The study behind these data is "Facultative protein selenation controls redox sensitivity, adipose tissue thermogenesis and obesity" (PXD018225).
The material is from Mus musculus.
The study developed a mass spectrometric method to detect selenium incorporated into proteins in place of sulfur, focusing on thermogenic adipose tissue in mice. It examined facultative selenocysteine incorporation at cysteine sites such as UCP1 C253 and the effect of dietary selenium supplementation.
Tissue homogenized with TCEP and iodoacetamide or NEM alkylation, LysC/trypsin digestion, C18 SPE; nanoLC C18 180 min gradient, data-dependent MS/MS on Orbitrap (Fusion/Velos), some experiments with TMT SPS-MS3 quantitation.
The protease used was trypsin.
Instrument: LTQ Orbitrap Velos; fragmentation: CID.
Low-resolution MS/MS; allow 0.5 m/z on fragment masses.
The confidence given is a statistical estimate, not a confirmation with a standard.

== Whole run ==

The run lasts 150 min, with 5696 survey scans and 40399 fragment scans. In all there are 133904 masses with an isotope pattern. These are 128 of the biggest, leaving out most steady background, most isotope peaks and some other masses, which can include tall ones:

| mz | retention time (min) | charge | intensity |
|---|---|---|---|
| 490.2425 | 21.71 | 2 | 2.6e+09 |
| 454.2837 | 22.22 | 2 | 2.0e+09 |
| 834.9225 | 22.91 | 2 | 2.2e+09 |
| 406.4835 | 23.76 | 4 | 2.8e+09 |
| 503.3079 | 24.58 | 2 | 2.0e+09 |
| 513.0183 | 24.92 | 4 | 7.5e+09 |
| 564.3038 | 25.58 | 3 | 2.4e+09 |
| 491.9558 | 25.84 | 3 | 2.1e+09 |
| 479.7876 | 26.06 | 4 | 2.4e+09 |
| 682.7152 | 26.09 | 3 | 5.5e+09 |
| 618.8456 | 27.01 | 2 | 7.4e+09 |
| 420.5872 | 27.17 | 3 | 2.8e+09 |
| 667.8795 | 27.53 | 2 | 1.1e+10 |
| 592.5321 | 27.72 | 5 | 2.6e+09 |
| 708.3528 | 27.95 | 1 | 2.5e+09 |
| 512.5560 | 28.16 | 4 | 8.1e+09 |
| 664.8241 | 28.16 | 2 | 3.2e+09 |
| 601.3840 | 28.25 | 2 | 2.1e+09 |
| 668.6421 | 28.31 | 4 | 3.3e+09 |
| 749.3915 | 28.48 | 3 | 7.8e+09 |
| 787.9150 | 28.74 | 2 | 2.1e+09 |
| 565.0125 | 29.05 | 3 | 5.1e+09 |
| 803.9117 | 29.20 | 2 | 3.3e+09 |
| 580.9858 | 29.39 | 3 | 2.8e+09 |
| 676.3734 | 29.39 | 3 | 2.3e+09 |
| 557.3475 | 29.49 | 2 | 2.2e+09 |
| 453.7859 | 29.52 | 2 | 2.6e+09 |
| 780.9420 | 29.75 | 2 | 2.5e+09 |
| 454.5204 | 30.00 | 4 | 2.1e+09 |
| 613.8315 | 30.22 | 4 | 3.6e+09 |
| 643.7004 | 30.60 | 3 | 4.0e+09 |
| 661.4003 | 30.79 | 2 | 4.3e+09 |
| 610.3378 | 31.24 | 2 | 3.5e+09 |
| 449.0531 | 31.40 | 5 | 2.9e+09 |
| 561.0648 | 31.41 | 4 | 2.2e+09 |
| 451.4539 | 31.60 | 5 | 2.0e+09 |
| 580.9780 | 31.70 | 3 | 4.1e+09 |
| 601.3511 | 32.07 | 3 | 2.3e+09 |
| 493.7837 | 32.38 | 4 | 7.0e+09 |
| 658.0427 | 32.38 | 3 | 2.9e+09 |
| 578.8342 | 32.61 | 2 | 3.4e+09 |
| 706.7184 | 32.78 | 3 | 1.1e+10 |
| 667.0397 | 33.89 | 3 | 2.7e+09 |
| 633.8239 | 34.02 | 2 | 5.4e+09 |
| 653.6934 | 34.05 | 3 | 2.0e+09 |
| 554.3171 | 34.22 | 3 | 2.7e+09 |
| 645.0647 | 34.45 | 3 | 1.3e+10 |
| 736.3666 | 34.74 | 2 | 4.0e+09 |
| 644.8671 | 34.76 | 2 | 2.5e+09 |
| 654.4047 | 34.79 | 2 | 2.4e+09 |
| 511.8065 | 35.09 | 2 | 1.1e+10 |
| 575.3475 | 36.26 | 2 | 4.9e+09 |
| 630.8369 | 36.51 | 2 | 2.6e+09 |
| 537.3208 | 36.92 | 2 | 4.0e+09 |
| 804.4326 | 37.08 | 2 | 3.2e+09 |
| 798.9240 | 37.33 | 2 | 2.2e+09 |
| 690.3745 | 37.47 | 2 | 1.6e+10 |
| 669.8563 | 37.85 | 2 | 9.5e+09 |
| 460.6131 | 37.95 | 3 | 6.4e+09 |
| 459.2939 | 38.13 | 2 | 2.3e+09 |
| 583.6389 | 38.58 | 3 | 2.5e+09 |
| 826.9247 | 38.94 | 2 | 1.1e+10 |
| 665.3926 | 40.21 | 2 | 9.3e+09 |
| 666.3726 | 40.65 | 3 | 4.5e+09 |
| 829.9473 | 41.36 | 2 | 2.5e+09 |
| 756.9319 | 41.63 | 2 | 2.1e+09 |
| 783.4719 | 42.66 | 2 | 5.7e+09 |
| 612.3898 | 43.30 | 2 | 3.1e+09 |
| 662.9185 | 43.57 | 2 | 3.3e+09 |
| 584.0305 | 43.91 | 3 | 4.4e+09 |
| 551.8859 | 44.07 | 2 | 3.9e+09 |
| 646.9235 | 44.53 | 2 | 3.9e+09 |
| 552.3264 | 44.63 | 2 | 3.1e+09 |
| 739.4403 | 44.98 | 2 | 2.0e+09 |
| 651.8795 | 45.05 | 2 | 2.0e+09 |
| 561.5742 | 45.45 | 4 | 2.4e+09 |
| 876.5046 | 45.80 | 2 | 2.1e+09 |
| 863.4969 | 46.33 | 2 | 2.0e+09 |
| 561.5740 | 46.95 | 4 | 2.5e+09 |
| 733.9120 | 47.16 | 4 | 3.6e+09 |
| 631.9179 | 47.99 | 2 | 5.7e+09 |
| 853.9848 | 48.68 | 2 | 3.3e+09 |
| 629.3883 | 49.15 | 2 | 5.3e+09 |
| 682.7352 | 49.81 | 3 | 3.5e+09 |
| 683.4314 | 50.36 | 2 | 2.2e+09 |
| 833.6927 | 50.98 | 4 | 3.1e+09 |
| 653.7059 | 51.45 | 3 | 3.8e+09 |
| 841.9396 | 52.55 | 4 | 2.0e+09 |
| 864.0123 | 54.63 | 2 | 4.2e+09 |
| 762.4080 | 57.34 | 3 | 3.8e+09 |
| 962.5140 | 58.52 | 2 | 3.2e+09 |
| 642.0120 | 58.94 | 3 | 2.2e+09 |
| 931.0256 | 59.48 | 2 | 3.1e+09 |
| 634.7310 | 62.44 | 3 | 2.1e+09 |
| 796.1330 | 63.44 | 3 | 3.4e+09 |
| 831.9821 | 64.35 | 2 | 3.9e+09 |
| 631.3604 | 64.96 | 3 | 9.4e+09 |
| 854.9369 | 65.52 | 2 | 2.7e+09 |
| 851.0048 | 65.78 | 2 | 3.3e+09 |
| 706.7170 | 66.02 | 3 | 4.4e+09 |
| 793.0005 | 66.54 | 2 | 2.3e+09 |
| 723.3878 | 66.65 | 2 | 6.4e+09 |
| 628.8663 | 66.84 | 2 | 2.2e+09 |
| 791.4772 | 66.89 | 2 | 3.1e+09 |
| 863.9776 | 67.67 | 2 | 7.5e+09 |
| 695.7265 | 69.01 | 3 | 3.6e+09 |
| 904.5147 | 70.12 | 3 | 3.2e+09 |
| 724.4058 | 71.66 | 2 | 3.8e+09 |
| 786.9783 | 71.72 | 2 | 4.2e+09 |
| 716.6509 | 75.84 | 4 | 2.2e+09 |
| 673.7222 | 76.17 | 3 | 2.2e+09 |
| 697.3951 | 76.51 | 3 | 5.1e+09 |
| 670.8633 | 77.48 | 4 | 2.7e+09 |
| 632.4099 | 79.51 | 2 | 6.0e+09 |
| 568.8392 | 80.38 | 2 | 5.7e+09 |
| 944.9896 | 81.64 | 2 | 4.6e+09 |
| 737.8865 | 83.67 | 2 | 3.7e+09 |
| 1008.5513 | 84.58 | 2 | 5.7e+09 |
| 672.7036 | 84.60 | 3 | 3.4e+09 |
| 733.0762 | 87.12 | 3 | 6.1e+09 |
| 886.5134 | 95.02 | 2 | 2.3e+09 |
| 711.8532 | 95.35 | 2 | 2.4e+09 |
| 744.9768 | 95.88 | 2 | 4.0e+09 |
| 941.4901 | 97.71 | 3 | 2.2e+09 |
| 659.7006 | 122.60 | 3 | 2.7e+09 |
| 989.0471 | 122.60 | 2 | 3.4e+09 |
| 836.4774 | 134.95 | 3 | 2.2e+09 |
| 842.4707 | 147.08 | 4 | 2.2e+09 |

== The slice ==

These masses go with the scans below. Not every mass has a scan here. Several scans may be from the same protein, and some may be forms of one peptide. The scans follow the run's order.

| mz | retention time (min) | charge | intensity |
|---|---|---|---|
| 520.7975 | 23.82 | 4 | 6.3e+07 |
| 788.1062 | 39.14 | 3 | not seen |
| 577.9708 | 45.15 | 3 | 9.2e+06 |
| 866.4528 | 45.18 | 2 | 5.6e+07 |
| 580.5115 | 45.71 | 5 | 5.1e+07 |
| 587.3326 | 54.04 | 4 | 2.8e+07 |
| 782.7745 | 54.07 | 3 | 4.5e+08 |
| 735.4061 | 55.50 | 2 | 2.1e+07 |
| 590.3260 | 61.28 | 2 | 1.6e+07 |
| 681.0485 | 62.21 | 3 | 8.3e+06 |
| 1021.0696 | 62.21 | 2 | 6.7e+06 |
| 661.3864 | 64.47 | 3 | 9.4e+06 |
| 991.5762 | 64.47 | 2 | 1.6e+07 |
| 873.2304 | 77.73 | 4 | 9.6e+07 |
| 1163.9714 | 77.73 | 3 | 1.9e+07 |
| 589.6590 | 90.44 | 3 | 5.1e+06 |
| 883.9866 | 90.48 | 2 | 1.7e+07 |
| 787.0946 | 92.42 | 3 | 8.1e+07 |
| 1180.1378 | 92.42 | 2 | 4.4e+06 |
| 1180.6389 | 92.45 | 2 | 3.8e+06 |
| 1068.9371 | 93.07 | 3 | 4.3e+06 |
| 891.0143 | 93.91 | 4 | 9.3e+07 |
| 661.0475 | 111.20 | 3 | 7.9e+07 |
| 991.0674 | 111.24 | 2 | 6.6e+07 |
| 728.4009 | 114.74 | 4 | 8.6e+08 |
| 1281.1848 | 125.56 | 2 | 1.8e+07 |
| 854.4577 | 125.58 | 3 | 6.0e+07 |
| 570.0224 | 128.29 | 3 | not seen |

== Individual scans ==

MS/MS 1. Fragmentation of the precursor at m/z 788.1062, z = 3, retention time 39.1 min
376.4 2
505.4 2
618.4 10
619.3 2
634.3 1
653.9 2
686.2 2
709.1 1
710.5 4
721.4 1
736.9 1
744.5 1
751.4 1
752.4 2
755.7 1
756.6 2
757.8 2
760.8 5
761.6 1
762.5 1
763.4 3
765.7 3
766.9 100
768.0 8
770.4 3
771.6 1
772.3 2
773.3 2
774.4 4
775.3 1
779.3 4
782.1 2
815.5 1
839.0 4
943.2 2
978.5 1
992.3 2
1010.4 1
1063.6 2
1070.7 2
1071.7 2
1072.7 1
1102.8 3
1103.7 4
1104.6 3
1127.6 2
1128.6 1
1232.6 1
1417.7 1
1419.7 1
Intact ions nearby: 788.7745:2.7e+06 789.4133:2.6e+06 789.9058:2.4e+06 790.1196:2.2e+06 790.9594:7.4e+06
Fragment annotation:
- y7, 1127.6
- b4, 763.4
- b6^2+ +K(tmt)D, 618.4
- b7^2+ +A, 653.9
- b8^2+ +L, 710.5
- b9^2+ +Q, 774.4
- b10^2+ +E, 839.0
- b5-H2O, 1102.8
- b5-NH3, 1103.7
- b5-NH3 isotope, 1104.6
- y7 isotope, 1128.6
Rank 1: (tmt)-LYQEK(tmt)DALQEM(ox)YK(tmt)
Reliability: 99%
Not ruled out: nothing close

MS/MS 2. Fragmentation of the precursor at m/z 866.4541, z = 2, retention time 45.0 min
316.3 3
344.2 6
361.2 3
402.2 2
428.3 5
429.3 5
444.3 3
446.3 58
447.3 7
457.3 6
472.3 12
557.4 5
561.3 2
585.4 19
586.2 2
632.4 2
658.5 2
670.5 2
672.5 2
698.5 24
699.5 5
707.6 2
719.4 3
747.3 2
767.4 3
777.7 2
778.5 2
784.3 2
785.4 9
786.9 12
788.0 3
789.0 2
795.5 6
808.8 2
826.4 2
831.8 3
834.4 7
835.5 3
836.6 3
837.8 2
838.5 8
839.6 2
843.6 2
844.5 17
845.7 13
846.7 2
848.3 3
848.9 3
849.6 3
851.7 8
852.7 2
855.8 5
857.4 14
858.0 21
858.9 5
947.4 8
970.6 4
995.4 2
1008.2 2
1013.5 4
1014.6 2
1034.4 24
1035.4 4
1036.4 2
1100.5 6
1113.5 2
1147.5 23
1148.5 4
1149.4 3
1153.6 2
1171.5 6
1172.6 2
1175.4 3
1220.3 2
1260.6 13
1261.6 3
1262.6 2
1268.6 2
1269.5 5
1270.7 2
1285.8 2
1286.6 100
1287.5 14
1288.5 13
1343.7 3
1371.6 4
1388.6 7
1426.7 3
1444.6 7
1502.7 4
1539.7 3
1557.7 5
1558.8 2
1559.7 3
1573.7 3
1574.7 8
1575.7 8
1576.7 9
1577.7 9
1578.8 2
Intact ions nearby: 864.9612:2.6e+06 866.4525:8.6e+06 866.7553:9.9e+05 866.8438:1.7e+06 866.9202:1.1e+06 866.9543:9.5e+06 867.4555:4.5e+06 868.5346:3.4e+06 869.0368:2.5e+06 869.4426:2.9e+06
Fragment annotation:
- y4, 446.3
- y5 +D, 561.3
- y6 +A, 632.4
- y7 +S, 719.4
- y8 +C(nem), 947.4
- y9 +S, 1034.4
- y10 +L, 1147.5
- y11 +L, 1260.6
- y12 +Q, 1388.6
- b1 +(tmt)-N, 344.2
- b2 +Q, 472.3
- b3 +L, 585.4
- b4 +L, 698.5
- b5 +S, 785.4
- b6 +C(nem), 1013.5
- b7 +S, 1100.5
- b8 +A, 1171.5
- b9 +D, 1286.6
- b10 +G, 1343.7
- b11 +T, 1444.6
- b12 +I, 1557.7
- y4-H2O, 428.3
- y12-NH3, 1371.6
- b5-H2O, 767.4
- b6-H2O, 995.4
- b8-H2O, 1153.6
- b9-H2O, 1268.6
- b11-H2O, 1426.7
- b12-H2O, 1539.7
- a1, 316.3
- a2, 444.3
- a3, 557.4
- a4, 670.5
- precursor-H2O^2+, 857.4
- y4 isotope, 447.3
- b3 isotope, 586.2
- b4 isotope, 699.5
- b6 isotope, 1014.6
- y9 isotope, 1035.4
- y10 isotope, 1148.5
- b8 isotope, 1172.6
- y11 isotope, 1261.6
- b9 isotope, 1287.5
- b12 isotope, 1558.8
Rank 1: (tmt)-NQLLSC(nem)SADGTIR
Reliability: 99%
Not ruled out: nothing close

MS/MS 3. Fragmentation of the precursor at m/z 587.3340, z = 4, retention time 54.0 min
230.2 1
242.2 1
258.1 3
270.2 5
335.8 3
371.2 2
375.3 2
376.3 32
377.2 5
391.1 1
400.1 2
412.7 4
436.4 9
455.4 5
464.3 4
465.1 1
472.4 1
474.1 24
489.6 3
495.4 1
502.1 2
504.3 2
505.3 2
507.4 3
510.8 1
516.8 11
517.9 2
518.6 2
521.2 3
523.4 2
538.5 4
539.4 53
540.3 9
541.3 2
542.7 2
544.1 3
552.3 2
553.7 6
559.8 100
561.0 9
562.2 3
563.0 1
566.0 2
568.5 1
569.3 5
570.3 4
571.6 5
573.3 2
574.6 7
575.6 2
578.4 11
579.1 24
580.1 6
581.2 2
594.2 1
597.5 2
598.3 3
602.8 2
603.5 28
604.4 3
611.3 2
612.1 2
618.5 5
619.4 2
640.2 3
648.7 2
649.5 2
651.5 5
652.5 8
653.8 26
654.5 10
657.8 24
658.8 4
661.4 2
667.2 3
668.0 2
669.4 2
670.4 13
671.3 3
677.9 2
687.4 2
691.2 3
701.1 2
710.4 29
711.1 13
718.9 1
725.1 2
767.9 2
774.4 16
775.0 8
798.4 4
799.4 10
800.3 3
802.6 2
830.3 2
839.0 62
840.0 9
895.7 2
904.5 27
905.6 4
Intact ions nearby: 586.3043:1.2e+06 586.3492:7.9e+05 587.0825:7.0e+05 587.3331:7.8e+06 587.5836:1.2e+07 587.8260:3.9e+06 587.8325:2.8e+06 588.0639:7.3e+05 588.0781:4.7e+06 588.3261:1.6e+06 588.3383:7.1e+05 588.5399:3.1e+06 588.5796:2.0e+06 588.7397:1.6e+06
Relative to scan 1, this peptide measures about 15.99 Da lighter. Shared peaks include scan 1's b7^2+, b8^2+, b9^2+ and b10^2+.
Fragment annotation:
- y1 +K(tmt), 376.3
- y2 +Y, 539.4
- y3 +M, 670.4
- y4 +E, 799.4
- b7^2+, 653.8
- b8^2+ +L, 710.4
- b9^2+ +Q, 774.4
- b10^2+ +E, 839.0
- b11^2+ +M, 904.5
- y1 isotope, 377.2
- y2 isotope, 540.3
- y3 isotope, 671.3
- y4 isotope, 800.3
Rank 1: (tmt)-LYQEK(tmt)DALQEMYK(tmt)
Reliability: 99%
Not ruled out: nothing close

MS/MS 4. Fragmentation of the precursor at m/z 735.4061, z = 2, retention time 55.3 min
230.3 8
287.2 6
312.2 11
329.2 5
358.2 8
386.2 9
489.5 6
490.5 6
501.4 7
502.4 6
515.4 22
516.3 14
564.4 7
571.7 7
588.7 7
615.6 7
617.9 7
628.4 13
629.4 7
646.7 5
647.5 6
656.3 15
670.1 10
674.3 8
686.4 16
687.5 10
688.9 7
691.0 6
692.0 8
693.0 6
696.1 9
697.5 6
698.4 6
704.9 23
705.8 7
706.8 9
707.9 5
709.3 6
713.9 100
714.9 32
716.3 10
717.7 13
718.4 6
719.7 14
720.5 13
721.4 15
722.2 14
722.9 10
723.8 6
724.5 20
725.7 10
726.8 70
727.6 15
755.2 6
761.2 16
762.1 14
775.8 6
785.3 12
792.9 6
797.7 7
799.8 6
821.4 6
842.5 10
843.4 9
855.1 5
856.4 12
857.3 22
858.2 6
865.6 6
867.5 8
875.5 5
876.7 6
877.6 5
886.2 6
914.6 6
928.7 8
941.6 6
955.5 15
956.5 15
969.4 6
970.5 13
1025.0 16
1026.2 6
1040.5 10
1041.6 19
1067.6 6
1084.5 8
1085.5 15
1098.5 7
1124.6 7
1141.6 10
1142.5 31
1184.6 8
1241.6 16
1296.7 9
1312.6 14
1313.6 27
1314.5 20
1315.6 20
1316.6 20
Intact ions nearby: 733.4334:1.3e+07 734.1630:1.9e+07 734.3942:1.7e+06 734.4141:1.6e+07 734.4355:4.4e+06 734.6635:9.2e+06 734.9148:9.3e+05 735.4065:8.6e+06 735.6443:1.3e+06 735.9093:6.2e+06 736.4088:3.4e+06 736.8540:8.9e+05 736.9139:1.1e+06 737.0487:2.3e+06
Fragment annotation:
- y3 +PGR, 329.2
- y5 +AT, 501.4
- y7 +C(nem)I, 842.5
- y8 +I, 955.5
- y9 +E, 1084.5
- b1 +(tmt)-G, 287.2
- b2 +V, 386.2
- b3 +E, 515.4
- b4 +I, 628.4
- b5 +C(nem), 856.4
- b7 +IA, 1040.5
- b8 +T, 1141.6
- y3-NH3, 312.2
- y9-NH3, 1067.6
- a2, 358.2
- precursor-H2O^2+, 726.8
Rank 1: (tmt)-GVEIC(nem)IATPGR
Reliability: 90%
Not ruled out: nothing close

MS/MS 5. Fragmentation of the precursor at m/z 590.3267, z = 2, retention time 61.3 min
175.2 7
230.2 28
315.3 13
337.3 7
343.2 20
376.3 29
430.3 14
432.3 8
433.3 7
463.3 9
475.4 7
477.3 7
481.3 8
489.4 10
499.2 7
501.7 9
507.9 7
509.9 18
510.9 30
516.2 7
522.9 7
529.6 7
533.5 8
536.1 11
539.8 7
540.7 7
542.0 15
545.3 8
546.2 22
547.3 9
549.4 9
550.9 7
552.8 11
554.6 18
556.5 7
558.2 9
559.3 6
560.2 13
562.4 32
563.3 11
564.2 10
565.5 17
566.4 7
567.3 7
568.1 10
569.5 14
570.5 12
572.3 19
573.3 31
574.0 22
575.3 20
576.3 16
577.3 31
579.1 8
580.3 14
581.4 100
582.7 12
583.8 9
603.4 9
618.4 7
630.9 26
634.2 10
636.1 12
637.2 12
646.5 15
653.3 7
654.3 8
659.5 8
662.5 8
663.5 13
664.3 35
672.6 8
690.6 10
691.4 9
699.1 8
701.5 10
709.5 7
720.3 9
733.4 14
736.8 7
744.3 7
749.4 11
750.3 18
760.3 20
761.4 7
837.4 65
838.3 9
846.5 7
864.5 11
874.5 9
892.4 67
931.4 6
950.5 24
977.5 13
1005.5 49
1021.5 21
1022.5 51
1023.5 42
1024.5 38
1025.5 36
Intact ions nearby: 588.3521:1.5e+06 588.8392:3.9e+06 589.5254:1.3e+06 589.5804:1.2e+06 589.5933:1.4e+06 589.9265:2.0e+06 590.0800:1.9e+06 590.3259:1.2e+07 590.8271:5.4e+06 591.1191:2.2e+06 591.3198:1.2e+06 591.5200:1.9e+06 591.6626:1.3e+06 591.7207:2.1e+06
Fragment annotation:
- y1 +R, 175.2
- y3 +C(nem)L, 516.2
- y4 +S, 603.4
- y5 +F, 750.3
- y6 +S, 837.4
- b1 +(tmt)-L, 343.2
- b2 +S, 430.3
- b3 +F, 577.3
- b4 +S, 664.3
- b5 +C(nem), 892.4
- b6 +L, 1005.5
- y3-NH3, 499.2
- a1, 315.3
- a3, 549.4
- precursor-H2O^2+, 581.4
- y6 isotope, 838.3
Rank 1: (tmt)-LSFSC(nem)LR
Reliability: 98%
Not ruled out: nothing close

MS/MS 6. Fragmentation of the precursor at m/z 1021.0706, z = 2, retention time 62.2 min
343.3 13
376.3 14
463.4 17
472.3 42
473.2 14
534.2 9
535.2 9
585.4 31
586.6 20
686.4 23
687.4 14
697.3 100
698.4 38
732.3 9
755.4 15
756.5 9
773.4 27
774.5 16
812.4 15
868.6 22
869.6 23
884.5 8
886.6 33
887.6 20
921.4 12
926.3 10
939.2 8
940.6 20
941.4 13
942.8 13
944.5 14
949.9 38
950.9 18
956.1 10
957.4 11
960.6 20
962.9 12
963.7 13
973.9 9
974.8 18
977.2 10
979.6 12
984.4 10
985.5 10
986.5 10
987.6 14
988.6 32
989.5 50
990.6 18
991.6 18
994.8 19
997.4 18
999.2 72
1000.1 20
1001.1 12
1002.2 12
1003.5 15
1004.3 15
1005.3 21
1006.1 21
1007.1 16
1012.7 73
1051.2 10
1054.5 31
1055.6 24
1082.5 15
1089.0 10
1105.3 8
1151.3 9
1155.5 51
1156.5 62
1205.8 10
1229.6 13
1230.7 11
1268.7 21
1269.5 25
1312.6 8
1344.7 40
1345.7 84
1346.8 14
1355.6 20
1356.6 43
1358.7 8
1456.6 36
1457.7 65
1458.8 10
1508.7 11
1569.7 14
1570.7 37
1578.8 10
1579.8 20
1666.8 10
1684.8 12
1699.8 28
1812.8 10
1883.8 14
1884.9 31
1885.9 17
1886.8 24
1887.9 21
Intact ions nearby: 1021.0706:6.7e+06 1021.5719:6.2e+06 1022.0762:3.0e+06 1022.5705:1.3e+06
Fragment annotation:
- y1 +K(tmt), 376.3
- y2 +S, 463.4
- y3 +A, 534.2
- y4 +Y, 697.3
- y5 +D, 812.4
- y7 +NQ, 1054.5
- y8 +T, 1155.5
- y9 +L, 1268.7
- y10 +S, 1355.6
- y11 +T, 1456.6
- y12 +I, 1569.7
- b1 +(tmt)-L, 343.3
- b2 +E, 472.3
- b3 +I, 585.4
- b4 +T, 686.4
- b5 +S, 773.4
- b6 +L, 886.6
- b7 +T, 987.6
- b9 +NQ, 1229.6
- b10 +D, 1344.7
- b12 +YA, 1578.8
- b5-H2O, 755.4
- b6-H2O, 868.6
- b2 isotope, 473.2
- b4 isotope, 687.4
- y4 isotope, 698.4
- b5-H2O isotope, 756.5
- b5 isotope, 774.5
- b6 isotope, 887.6
- y7 isotope, 1055.6
- b9 isotope, 1230.7
Rank 1: (tmt)-LEITSLTNQDYASK(tmt)
Reliability: 99%
Not ruled out: nothing close

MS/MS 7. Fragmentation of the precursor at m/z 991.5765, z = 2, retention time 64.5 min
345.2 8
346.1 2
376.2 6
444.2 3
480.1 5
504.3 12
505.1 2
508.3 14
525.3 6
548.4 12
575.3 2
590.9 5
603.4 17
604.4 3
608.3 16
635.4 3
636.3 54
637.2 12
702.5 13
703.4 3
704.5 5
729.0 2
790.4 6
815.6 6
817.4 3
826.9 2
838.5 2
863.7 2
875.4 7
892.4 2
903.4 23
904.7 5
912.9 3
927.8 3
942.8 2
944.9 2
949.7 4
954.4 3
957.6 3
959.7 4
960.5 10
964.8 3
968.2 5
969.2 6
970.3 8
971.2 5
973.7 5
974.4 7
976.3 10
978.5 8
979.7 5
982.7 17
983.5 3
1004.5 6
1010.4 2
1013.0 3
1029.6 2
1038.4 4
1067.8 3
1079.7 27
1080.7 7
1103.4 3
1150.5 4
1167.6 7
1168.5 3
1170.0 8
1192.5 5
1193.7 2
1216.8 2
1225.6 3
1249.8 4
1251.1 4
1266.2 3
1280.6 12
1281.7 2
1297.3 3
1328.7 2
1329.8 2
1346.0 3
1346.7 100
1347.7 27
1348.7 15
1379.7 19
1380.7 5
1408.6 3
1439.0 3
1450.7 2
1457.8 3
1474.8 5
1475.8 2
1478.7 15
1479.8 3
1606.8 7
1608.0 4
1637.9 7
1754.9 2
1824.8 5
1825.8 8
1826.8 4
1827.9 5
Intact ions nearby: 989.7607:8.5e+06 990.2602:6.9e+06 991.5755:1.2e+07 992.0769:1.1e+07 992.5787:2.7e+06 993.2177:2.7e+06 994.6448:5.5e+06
Fragment annotation:
- y1 +K(tmt), 376.2
- y2 +Q, 504.3
- y3 +V, 603.4
- y4 +V, 702.5
- y5 +I, 815.6
- y6 +Y, 978.5
- y7 +T, 1079.7
- y9 +GI, 1249.8
- y10 +P, 1346.7
- y11 +Q, 1474.8
- y12 +Y, 1637.9
- b1 +(tmt)-D, 345.2
- b2 +Y, 508.3
- b3 +Q, 636.3
- b5 +PG, 790.4
- b6 +I, 903.4
- b7 +T, 1004.5
- b8 +Y, 1167.6
- b9 +I, 1280.6
- b10 +V, 1379.7
- b11 +V, 1478.7
- b12 +Q, 1606.8
- y10-H2O, 1328.7
- y11-NH3, 1457.8
- b8-NH3, 1150.5
- a2, 480.1
- a3, 608.3
- precursor-H2O^2+, 982.7
- y2 isotope, 505.1
- y3 isotope, 604.4
- b3 isotope, 637.2
- y4 isotope, 703.4
- y7 isotope, 1080.7
- b8 isotope, 1168.5
- b9 isotope, 1281.7
- y10 isotope, 1347.7
- b10 isotope, 1380.7
- y11 isotope, 1475.8
- b11 isotope, 1479.8
Rank 1: (tmt)-DYQPGITYIVVQK(tmt)
Reliability: 99%
Not ruled out: nothing close

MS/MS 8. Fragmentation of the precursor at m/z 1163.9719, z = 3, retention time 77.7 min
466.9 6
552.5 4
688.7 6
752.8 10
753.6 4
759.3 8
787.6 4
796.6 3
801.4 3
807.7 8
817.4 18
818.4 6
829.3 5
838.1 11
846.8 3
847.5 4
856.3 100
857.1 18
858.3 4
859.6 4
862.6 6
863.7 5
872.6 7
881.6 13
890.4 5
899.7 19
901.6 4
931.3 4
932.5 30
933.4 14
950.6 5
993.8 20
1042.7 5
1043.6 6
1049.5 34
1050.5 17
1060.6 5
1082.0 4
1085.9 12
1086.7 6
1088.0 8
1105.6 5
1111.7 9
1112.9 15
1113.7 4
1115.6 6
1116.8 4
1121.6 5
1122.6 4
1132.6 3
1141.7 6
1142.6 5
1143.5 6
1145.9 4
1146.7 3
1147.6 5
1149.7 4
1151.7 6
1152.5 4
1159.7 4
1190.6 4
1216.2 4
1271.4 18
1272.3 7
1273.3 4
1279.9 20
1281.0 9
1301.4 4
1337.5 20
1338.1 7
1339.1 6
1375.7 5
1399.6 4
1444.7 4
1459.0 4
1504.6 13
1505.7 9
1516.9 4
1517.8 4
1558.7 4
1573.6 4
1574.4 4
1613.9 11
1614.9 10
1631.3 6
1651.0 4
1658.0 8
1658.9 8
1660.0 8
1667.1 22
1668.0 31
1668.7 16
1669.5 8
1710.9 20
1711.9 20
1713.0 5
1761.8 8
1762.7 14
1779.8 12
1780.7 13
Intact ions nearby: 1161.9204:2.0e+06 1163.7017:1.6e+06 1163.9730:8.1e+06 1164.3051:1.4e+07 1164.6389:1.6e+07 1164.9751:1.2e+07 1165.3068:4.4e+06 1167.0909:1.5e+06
Fragment annotation:
- y8, 862.6
- y11 +PTV, 1159.7
- y12 +K(tmt), 1516.9
- y13 +P, 1613.9
- y13^2+, 807.7
- y14 +P, 1710.9
- y14^2+, 856.3
- y15^2+ +S, 899.7
- y17^2+ +ST, 993.8
- y21^2+, 1279.9
- y22^2+ +D, 1337.5
- y24^3+ +K(tmt)D, 1049.5
- b3 +(tmt)-DK(tmt)D, 817.4
- b4 +D, 932.5
- b5 +Q, 1060.6
- b7 +EW, 1375.7
- b8 +E, 1504.6
- b8^2+, 752.8
- b11 +STS, 1779.8
- b19^2+, 1444.7
- b11-H2O, 1761.8
- b11-NH3, 1762.7
- b3 isotope, 818.4
- b4 isotope, 933.4
- b8 isotope, 1505.7
- y12 isotope, 1517.8
- y13 isotope, 1614.9
- y14 isotope, 1711.9
- b11 isotope, 1780.7
Rank 1: (tmt)-DK(tmt)DDQEWESTSPPK(tmt)PTVFISGVIAR
Reliability: 99%
Not ruled out: nothing close

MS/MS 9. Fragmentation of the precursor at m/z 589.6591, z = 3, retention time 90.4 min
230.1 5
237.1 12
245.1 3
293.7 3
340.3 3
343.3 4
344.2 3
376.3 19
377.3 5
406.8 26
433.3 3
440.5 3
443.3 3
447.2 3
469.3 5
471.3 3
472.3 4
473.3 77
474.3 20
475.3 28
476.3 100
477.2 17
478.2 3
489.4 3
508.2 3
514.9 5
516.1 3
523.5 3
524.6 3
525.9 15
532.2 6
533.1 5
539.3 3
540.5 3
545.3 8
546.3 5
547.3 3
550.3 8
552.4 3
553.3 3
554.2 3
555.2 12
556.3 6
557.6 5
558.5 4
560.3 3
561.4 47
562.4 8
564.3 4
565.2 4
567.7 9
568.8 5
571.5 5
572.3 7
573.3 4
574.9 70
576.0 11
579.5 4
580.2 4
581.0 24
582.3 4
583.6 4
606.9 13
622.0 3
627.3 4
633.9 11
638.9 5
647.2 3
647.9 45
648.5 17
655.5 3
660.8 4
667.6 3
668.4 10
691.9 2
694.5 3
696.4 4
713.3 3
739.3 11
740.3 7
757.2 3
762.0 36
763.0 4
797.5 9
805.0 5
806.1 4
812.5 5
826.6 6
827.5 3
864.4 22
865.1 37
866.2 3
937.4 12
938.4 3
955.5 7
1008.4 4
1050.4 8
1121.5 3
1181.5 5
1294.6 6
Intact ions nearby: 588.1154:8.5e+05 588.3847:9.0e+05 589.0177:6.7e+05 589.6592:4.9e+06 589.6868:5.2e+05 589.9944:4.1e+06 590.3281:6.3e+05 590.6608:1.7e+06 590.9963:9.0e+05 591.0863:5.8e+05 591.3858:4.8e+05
Fragment annotation:
- y1 +K(tmt), 376.3
- y2 +P, 473.3
- y2^2+, 237.1
- y5 +PEI, 812.5
- y5^2+, 406.8
- y7^2+ +SE, 514.9
- y8^2+ +A, 550.3
- y9^2+ +L, 606.9
- y12^2+ +PNV, 762.0
- y13^2+ +A, 797.5
- b2 +(ac)-MA, 245.1
- b5 +PNV, 555.2
- b6 +L, 668.4
- b7 +A, 739.3
- b9 +SE, 955.5
- b11 +PE, 1181.5
- b12 +I, 1294.6
- b12^2+, 647.9
- b9-H2O, 937.4
- y1 isotope, 377.3
- y2 isotope, 474.3
- b5 isotope, 556.3
- b7 isotope, 740.3
Rank 1: (ac)-MAPNVLASEPEIPK(tmt)
Reliability: 99%
Not ruled out: nothing close

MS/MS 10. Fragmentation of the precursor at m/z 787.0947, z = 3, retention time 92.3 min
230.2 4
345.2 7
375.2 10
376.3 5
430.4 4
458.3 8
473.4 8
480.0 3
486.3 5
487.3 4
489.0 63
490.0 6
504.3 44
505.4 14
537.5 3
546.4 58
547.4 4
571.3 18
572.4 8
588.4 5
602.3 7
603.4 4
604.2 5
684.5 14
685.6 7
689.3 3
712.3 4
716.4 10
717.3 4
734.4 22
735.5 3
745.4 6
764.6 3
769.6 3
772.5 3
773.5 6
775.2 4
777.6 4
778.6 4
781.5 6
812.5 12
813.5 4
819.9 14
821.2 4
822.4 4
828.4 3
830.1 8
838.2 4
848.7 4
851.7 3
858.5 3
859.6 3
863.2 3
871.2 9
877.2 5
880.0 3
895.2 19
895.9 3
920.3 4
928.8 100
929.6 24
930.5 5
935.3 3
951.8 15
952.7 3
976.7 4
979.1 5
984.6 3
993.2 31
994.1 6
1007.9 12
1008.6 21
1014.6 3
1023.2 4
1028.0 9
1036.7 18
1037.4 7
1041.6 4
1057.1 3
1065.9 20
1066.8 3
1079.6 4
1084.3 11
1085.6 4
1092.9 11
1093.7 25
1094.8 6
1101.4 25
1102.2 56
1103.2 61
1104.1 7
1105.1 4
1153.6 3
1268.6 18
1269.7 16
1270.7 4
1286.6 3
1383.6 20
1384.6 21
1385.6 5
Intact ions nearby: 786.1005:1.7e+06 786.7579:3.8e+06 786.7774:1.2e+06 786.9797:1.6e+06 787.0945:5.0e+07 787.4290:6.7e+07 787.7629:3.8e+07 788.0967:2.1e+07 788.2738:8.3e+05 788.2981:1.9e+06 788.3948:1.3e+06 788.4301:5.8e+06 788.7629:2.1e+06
Fragment annotation:
- y3 +SIR, 375.2
- y4 +E, 504.3
- y6^2+ +K(tmt)D, 489.0
- y7^2+ +D, 546.4
- y12^2+, 895.2
- y13^2+ +I, 951.8
- y14^2+ +L, 1007.9
- b1 +(tmt)-D, 345.2
- b2 +L, 458.3
- b3 +I, 571.3
- b4 +L, 684.5
- b5 +Q, 812.5
- b7 +C(nem)L, 1153.6
- b8 +D, 1268.6
- b9 +D, 1383.6
- b10^2+ +K(tmt), 871.2
- b11^2+ +D, 928.8
- b12^2+ +E, 993.2
- b13^2+ +S, 1036.7
- b14^2+ +I, 1092.9
- y4-H2O, 486.3
- b14-H2O^2+, 1084.3
- b13-NH3^2+ or b13-H2O^2+, 1028.0
- y4 isotope, 505.4
- b3 isotope, 572.4
- b4 isotope, 685.6
- b5 isotope, 813.5
- b8 isotope, 1269.7
- b9 isotope, 1384.6
Rank 1: (tmt)-DLILQC(nem)LDDK(tmt)DESIR
Reliability: 99%
Not ruled out: nothing close

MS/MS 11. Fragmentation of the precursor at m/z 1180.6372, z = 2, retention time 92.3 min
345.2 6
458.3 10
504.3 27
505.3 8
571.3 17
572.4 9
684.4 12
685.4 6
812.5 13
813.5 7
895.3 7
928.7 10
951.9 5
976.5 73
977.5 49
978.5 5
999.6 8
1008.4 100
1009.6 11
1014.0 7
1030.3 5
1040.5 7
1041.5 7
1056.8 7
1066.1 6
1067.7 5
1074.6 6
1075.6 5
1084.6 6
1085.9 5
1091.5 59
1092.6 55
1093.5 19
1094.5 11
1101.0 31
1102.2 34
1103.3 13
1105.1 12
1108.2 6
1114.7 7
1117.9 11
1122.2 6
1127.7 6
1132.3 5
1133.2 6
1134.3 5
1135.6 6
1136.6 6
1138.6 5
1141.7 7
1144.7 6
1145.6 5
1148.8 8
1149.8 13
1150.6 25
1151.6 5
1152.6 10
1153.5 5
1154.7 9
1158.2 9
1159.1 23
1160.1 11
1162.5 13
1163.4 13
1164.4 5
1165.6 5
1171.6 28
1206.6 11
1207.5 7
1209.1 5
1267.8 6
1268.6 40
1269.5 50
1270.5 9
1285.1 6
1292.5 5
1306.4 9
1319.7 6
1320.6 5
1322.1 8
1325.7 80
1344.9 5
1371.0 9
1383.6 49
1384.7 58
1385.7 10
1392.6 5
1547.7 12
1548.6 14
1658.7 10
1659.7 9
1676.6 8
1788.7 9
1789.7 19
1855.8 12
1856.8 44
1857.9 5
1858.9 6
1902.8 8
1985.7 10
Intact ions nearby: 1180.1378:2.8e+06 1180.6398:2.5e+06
Fragment annotation:
- y4, 504.3
- y6 +K(tmt)D, 976.5
- y7 +D, 1091.5
- y8 +D, 1206.6
- y9 +L, 1319.7
- y10 +C(nem), 1547.7
- y12 +LQ, 1788.7
- y14^2+ +LI, 1008.4
- b1 +(tmt)-D, 345.2
- b2 +L, 458.3
- b3 +I, 571.3
- b4 +L, 684.4
- b5 +Q, 812.5
- b6 +C(nem), 1040.5
- b8 +LD, 1268.6
- b9 +D, 1383.6
- b11 +K(tmt)D, 1855.8
- b11^2+, 928.7
- y11-NH3, 1658.7
- b7-H2O, 1135.6
- b7-NH3, 1136.6
- y4 isotope, 505.3
- b4 isotope, 685.4
- b5 isotope, 813.5
- y6 isotope, 977.5
- y8 isotope, 1207.5
- y9 isotope, 1320.6
- y10 isotope, 1548.6
- y11-NH3 isotope, 1659.7
Rank 1: (tmt)-DLILQC(nem)LDDK(tmt)DESIR via the M+1 peak
Reliability: 65%
Not ruled out: (tmt)-DLILQ(deam)C(nem)LDDK(tmt)DESIR (prob. 30%)
The 1 Da shift has two readings: isotope or deamidation.

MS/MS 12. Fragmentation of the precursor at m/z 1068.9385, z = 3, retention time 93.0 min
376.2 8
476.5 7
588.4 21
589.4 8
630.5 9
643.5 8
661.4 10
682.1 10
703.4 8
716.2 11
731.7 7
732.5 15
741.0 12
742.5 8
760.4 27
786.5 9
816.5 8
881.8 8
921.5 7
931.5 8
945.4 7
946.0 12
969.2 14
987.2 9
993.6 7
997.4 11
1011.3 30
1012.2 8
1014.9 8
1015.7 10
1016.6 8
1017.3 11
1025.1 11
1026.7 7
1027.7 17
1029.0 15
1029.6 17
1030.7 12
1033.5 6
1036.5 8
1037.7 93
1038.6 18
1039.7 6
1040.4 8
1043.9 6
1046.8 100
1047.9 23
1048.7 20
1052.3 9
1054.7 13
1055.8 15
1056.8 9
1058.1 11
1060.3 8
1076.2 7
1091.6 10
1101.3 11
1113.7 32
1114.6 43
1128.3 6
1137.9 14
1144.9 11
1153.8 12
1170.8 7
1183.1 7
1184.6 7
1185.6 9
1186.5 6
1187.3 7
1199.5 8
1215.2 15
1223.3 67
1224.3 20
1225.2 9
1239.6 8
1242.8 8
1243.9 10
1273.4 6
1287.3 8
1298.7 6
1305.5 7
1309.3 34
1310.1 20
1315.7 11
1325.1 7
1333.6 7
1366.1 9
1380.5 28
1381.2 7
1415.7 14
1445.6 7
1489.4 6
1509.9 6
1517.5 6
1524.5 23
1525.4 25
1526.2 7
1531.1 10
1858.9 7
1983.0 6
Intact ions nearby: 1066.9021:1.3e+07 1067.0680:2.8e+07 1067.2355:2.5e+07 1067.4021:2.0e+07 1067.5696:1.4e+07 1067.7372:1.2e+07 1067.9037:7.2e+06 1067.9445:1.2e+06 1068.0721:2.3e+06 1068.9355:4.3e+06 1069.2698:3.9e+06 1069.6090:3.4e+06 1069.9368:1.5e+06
Fragment annotation:
- y1 +K(tmt), 376.2
- y3 +LV, 588.4
- y4 +D, 703.4
- y5 +I, 816.5
- y8 +PVT, 1113.7
- y9 +A, 1184.6
- y10 +M, 1315.7
- y16^2+, 1101.3
- y18^2+ +PF, 1223.3
- y21^2+ +NTV, 1380.5
- b4, 661.4
- b5 +V, 760.4
- b13^2+, 945.4
- b14^2+ +M, 1011.3
- b15^2+ +A, 1046.8
- b17^2+ +PV, 1144.9
- b20^2+ +TID, 1309.3
- b21^2+ +L, 1366.1
- b22^2+ +V, 1415.7
- y10-NH3, 1298.7
- b5-H2O, 742.5
- b15-H2O^2+, 1037.7
- b19-H2O^2+, 1242.8
- y3 isotope, 589.4
Rank 1: (tmt)-TDNTVPFK(tmt)TPSNEMAPVTIDLVK(tmt)
Reliability: 99%
Not ruled out: nothing close

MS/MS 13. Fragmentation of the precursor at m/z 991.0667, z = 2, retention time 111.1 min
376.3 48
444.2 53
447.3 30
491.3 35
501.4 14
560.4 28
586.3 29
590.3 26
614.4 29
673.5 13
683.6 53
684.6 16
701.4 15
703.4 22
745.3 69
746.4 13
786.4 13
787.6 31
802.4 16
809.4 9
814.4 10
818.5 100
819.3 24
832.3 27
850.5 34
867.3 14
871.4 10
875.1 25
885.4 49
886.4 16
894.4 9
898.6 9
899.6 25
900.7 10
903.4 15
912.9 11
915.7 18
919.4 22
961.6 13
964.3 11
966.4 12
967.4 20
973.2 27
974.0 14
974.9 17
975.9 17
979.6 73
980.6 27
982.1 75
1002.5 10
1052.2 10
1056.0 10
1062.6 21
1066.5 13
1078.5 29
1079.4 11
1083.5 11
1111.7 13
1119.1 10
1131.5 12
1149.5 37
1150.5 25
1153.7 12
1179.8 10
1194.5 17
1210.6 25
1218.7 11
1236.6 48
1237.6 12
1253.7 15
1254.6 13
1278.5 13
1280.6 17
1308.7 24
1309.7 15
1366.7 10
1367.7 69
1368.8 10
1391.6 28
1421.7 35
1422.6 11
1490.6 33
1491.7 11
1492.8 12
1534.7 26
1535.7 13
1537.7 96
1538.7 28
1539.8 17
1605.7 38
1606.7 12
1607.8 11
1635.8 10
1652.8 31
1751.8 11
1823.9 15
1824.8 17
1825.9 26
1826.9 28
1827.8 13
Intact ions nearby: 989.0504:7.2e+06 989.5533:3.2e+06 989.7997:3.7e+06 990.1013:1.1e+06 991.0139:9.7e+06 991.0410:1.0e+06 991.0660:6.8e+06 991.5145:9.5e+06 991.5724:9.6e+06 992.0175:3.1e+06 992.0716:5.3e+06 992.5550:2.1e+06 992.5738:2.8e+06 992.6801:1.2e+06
Fragment annotation:
- y1 +K(tmt), 376.3
- y2 +A, 447.3
- y3 +L, 560.4
- y4 +L, 673.5
- y5 +N, 787.6
- y6 +Q, 915.7
- y7 +F, 1062.6
- y8 +S, 1149.5
- y10 +SM, 1367.7
- y12 +GI, 1537.7
- y13 +D, 1652.8
- b2 +(tmt)-VD, 444.2
- b3 +G, 501.4
- b4 +I, 614.4
- b5 +S, 701.4
- b6 +M, 832.3
- b7 +S, 919.4
- b8 +F, 1066.5
- b9 +Q, 1194.5
- b10 +N, 1308.7
- b11 +L, 1421.7
- b12 +L, 1534.7
- y6-NH3, 898.6
- y13-NH3, 1635.8
- b6-H2O, 814.4
- a4, 586.3
- y9 or a10, 1280.6
- precursor-H2O^2+, 982.1
- y8 isotope, 1150.5
- b10 isotope, 1309.7
- y10 isotope, 1368.8
- b11 isotope, 1422.6
- b12 isotope, 1535.7
- y12 isotope, 1538.7
Rank 1: (tmt)-VDGISMSFQNLLAK(tmt)
Reliability: 99%
Not ruled out: nothing close

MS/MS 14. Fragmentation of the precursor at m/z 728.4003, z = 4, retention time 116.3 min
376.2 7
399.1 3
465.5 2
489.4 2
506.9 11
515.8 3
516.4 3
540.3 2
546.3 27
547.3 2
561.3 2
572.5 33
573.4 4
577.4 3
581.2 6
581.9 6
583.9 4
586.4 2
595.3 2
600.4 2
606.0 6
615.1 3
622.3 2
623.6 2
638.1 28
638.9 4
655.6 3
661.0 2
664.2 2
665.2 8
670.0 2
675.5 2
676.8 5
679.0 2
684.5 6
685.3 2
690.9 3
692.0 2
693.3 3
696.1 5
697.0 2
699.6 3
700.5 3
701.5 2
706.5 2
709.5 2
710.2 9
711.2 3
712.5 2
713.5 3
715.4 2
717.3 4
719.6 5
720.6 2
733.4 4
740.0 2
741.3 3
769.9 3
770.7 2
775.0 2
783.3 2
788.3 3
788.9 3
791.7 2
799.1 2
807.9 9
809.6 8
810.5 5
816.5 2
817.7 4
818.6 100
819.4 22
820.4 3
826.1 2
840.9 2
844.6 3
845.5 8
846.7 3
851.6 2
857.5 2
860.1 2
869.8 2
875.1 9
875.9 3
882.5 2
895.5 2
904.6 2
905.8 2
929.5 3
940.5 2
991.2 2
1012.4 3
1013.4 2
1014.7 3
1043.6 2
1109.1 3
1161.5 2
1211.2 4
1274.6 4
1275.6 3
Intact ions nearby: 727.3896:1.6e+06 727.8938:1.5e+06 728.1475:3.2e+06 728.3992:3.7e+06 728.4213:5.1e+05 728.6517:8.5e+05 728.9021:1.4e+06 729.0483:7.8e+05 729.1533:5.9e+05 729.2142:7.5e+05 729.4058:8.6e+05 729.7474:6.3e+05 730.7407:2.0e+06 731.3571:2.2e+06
Fragment annotation: no ion series assigned
Rank 1: unassigned

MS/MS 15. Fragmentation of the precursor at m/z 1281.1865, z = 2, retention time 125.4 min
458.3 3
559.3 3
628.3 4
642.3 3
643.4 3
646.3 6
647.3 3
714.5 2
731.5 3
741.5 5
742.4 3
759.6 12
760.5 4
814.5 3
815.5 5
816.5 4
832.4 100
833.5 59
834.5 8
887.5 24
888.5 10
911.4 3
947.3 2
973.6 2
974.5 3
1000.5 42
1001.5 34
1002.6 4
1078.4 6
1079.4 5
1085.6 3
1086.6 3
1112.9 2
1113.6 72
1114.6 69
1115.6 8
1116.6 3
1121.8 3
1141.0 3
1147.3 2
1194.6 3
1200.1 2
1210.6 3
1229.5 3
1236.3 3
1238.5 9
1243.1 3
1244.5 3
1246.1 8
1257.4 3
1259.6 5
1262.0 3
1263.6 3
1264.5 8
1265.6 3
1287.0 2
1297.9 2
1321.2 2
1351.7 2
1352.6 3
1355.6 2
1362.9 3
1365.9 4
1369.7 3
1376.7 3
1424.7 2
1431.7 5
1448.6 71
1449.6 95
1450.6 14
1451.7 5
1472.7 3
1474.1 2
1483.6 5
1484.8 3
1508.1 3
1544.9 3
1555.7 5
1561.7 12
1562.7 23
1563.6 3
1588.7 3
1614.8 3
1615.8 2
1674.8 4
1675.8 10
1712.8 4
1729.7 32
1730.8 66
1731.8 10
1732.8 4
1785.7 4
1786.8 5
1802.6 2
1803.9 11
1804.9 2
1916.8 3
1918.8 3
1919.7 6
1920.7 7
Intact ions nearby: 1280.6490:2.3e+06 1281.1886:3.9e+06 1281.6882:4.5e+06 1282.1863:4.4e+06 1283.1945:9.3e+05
Fragment annotation:
- y7, 832.4
- y8 +D, 947.3
- y9 +M, 1078.4
- y11 +GE, 1264.5
- y12 +S, 1351.7
- y13 +P, 1448.6
- y14 +L, 1561.7
- y15 +L, 1674.8
- b2 +(tmt)-DL, 458.3
- b3 +T, 559.3
- b4 +S, 646.3
- b5 +I, 759.6
- b6 +Q, 887.5
- b7 +L, 1000.5
- b8 +L, 1113.6
- b9 +P, 1210.6
- b13, 1614.8
- b14 +D, 1729.7
- b4-H2O, 628.3
- b14-NH3, 1712.8
- a8, 1085.6
- b4 isotope, 647.3
- b5 isotope, 760.5
- y7 isotope, 833.5
- b6 isotope, 888.5
- b7 isotope, 1001.5
- y9 isotope, 1079.4
- y11 isotope, 1265.6
- b13 isotope, 1615.8
Rank 1: (tmt)-DLTSIQLLPSGEMDPNFISVR
Reliability: 99%
Not ruled out: nothing close

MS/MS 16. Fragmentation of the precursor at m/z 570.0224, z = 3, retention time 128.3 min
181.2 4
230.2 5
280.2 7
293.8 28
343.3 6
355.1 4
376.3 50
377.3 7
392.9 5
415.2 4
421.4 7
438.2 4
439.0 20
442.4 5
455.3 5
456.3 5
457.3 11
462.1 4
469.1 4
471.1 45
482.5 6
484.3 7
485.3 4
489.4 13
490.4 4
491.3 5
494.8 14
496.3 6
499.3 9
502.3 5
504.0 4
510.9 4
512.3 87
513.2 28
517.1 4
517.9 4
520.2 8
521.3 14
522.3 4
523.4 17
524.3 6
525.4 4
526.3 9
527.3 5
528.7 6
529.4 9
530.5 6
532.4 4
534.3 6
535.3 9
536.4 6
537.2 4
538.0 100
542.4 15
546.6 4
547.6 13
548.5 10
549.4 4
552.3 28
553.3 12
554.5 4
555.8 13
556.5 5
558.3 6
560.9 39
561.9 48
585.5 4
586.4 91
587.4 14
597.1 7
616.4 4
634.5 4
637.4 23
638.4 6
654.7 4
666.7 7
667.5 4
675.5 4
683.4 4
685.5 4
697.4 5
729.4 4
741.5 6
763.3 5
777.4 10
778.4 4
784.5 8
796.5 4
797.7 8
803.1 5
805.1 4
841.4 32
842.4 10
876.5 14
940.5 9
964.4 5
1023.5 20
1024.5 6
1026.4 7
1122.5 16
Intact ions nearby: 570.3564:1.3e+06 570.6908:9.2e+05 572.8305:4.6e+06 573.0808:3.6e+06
Fragment annotation:
- y1 +K(tmt), 376.3
- y2 +L, 489.4
- y3 +P, 586.4
- y3^2+, 293.8
- y4 +V, 685.5
- b5, 729.4
- b6 +F, 876.5
- b6^2+, 439.0
- b7 +F, 1023.5
- b7^2+, 512.3
- b8 +V, 1122.5
- b8^2+, 561.9
- y1 isotope, 377.3
- y3 isotope, 587.4
- b7 isotope, 1024.5
Rank 1: (tmt)-ATLDVFFVPLK(tmt)
Reliability: 99%
Not ruled out: nothing close

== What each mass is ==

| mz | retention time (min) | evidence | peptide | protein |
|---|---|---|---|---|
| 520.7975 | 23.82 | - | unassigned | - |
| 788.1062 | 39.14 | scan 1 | (tmt)-LYQEK(tmt)DALQEM(ox)YK(tmt) | Agpat3 |
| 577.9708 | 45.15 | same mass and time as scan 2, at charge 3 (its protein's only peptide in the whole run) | (tmt)-NQLLSC(nem)SADGTIR | Strn3 (rests on one peptide) |
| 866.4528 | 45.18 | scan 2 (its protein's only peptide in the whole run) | (tmt)-NQLLSC(nem)SADGTIR | Strn3 (rests on one peptide) |
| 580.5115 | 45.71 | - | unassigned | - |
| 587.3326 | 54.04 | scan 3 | (tmt)-LYQEK(tmt)DALQEMYK(tmt) | Agpat3 |
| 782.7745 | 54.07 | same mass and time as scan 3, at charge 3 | (tmt)-LYQEK(tmt)DALQEMYK(tmt) | Agpat3 |
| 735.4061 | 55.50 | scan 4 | (tmt)-GVEIC(nem)IATPGR | Ddx5 (or a close relative) |
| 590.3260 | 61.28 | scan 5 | (tmt)-LSFSC(nem)LR | Rab3gap2 |
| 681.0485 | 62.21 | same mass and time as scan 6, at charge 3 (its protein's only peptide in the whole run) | (tmt)-LEITSLTNQDYASK(tmt) | Eif2ak4 (rests on one peptide) |
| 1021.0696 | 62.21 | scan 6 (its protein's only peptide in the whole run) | (tmt)-LEITSLTNQDYASK(tmt) | Eif2ak4 (rests on one peptide) |
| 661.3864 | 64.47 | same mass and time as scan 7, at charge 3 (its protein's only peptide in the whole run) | (tmt)-DYQPGITYIVVQK(tmt) | Ago3 (or a close relative) (rests on one peptide) |
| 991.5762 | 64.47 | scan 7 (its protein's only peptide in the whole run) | (tmt)-DYQPGITYIVVQK(tmt) | Ago3 (or a close relative) (rests on one peptide) |
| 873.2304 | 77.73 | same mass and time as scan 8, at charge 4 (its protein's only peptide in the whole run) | (tmt)-DK(tmt)DDQEWESTSPPK(tmt)PTVFISGVIAR | Dap (rests on one peptide) |
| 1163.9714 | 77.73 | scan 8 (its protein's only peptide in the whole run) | (tmt)-DK(tmt)DDQEWESTSPPK(tmt)PTVFISGVIAR | Dap (rests on one peptide) |
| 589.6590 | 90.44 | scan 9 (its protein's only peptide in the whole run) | (ac)-MAPNVLASEPEIPK(tmt) | Ak2 (rests on one peptide) |
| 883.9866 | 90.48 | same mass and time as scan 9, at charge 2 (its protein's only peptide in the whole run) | (ac)-MAPNVLASEPEIPK(tmt) | Ak2 (rests on one peptide) |
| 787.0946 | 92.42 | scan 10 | (tmt)-DLILQC(nem)LDDK(tmt)DESIR | Ap3d1 |
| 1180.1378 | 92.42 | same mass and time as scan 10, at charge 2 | (tmt)-DLILQC(nem)LDDK(tmt)DESIR | Ap3d1 |
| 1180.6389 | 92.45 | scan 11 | (tmt)-DLILQC(nem)LDDK(tmt)DESIR via the M+1 peak (uncertain) | Ap3d1 |
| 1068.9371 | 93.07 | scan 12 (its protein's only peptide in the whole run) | (tmt)-TDNTVPFK(tmt)TPSNEMAPVTIDLVK(tmt) | Paxbp1 (rests on one peptide) |
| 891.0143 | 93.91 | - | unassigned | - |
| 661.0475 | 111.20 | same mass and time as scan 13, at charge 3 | (tmt)-VDGISMSFQNLLAK(tmt) | Ap3d1 |
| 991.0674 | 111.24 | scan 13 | (tmt)-VDGISMSFQNLLAK(tmt) | Ap3d1 |
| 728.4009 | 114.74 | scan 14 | unassigned | - |
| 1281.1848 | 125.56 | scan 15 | (tmt)-DLTSIQLLPSGEMDPNFISVR | Rab3gap2 |
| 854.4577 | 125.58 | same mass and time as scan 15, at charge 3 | (tmt)-DLTSIQLLPSGEMDPNFISVR | Rab3gap2 |
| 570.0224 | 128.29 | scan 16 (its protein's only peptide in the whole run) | (tmt)-ATLDVFFVPLK(tmt) | Cdkn2aip (rests on one peptide) |

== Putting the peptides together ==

- Scans 5 and 15: 2 peptides of Rab3 GTPase-activating protein non-catalytic subunit (Rab3gap2, Q8BMG7). These scans cover residues 602-608 and 1171-1191 of its 1366 residues.
- Scans 10, 11 and 13: 2 peptides of AP-3 complex subunit delta-1 (Ap3d1, O54774). These scans cover residues 343-357 and 1120-1133 of its 1199 residues.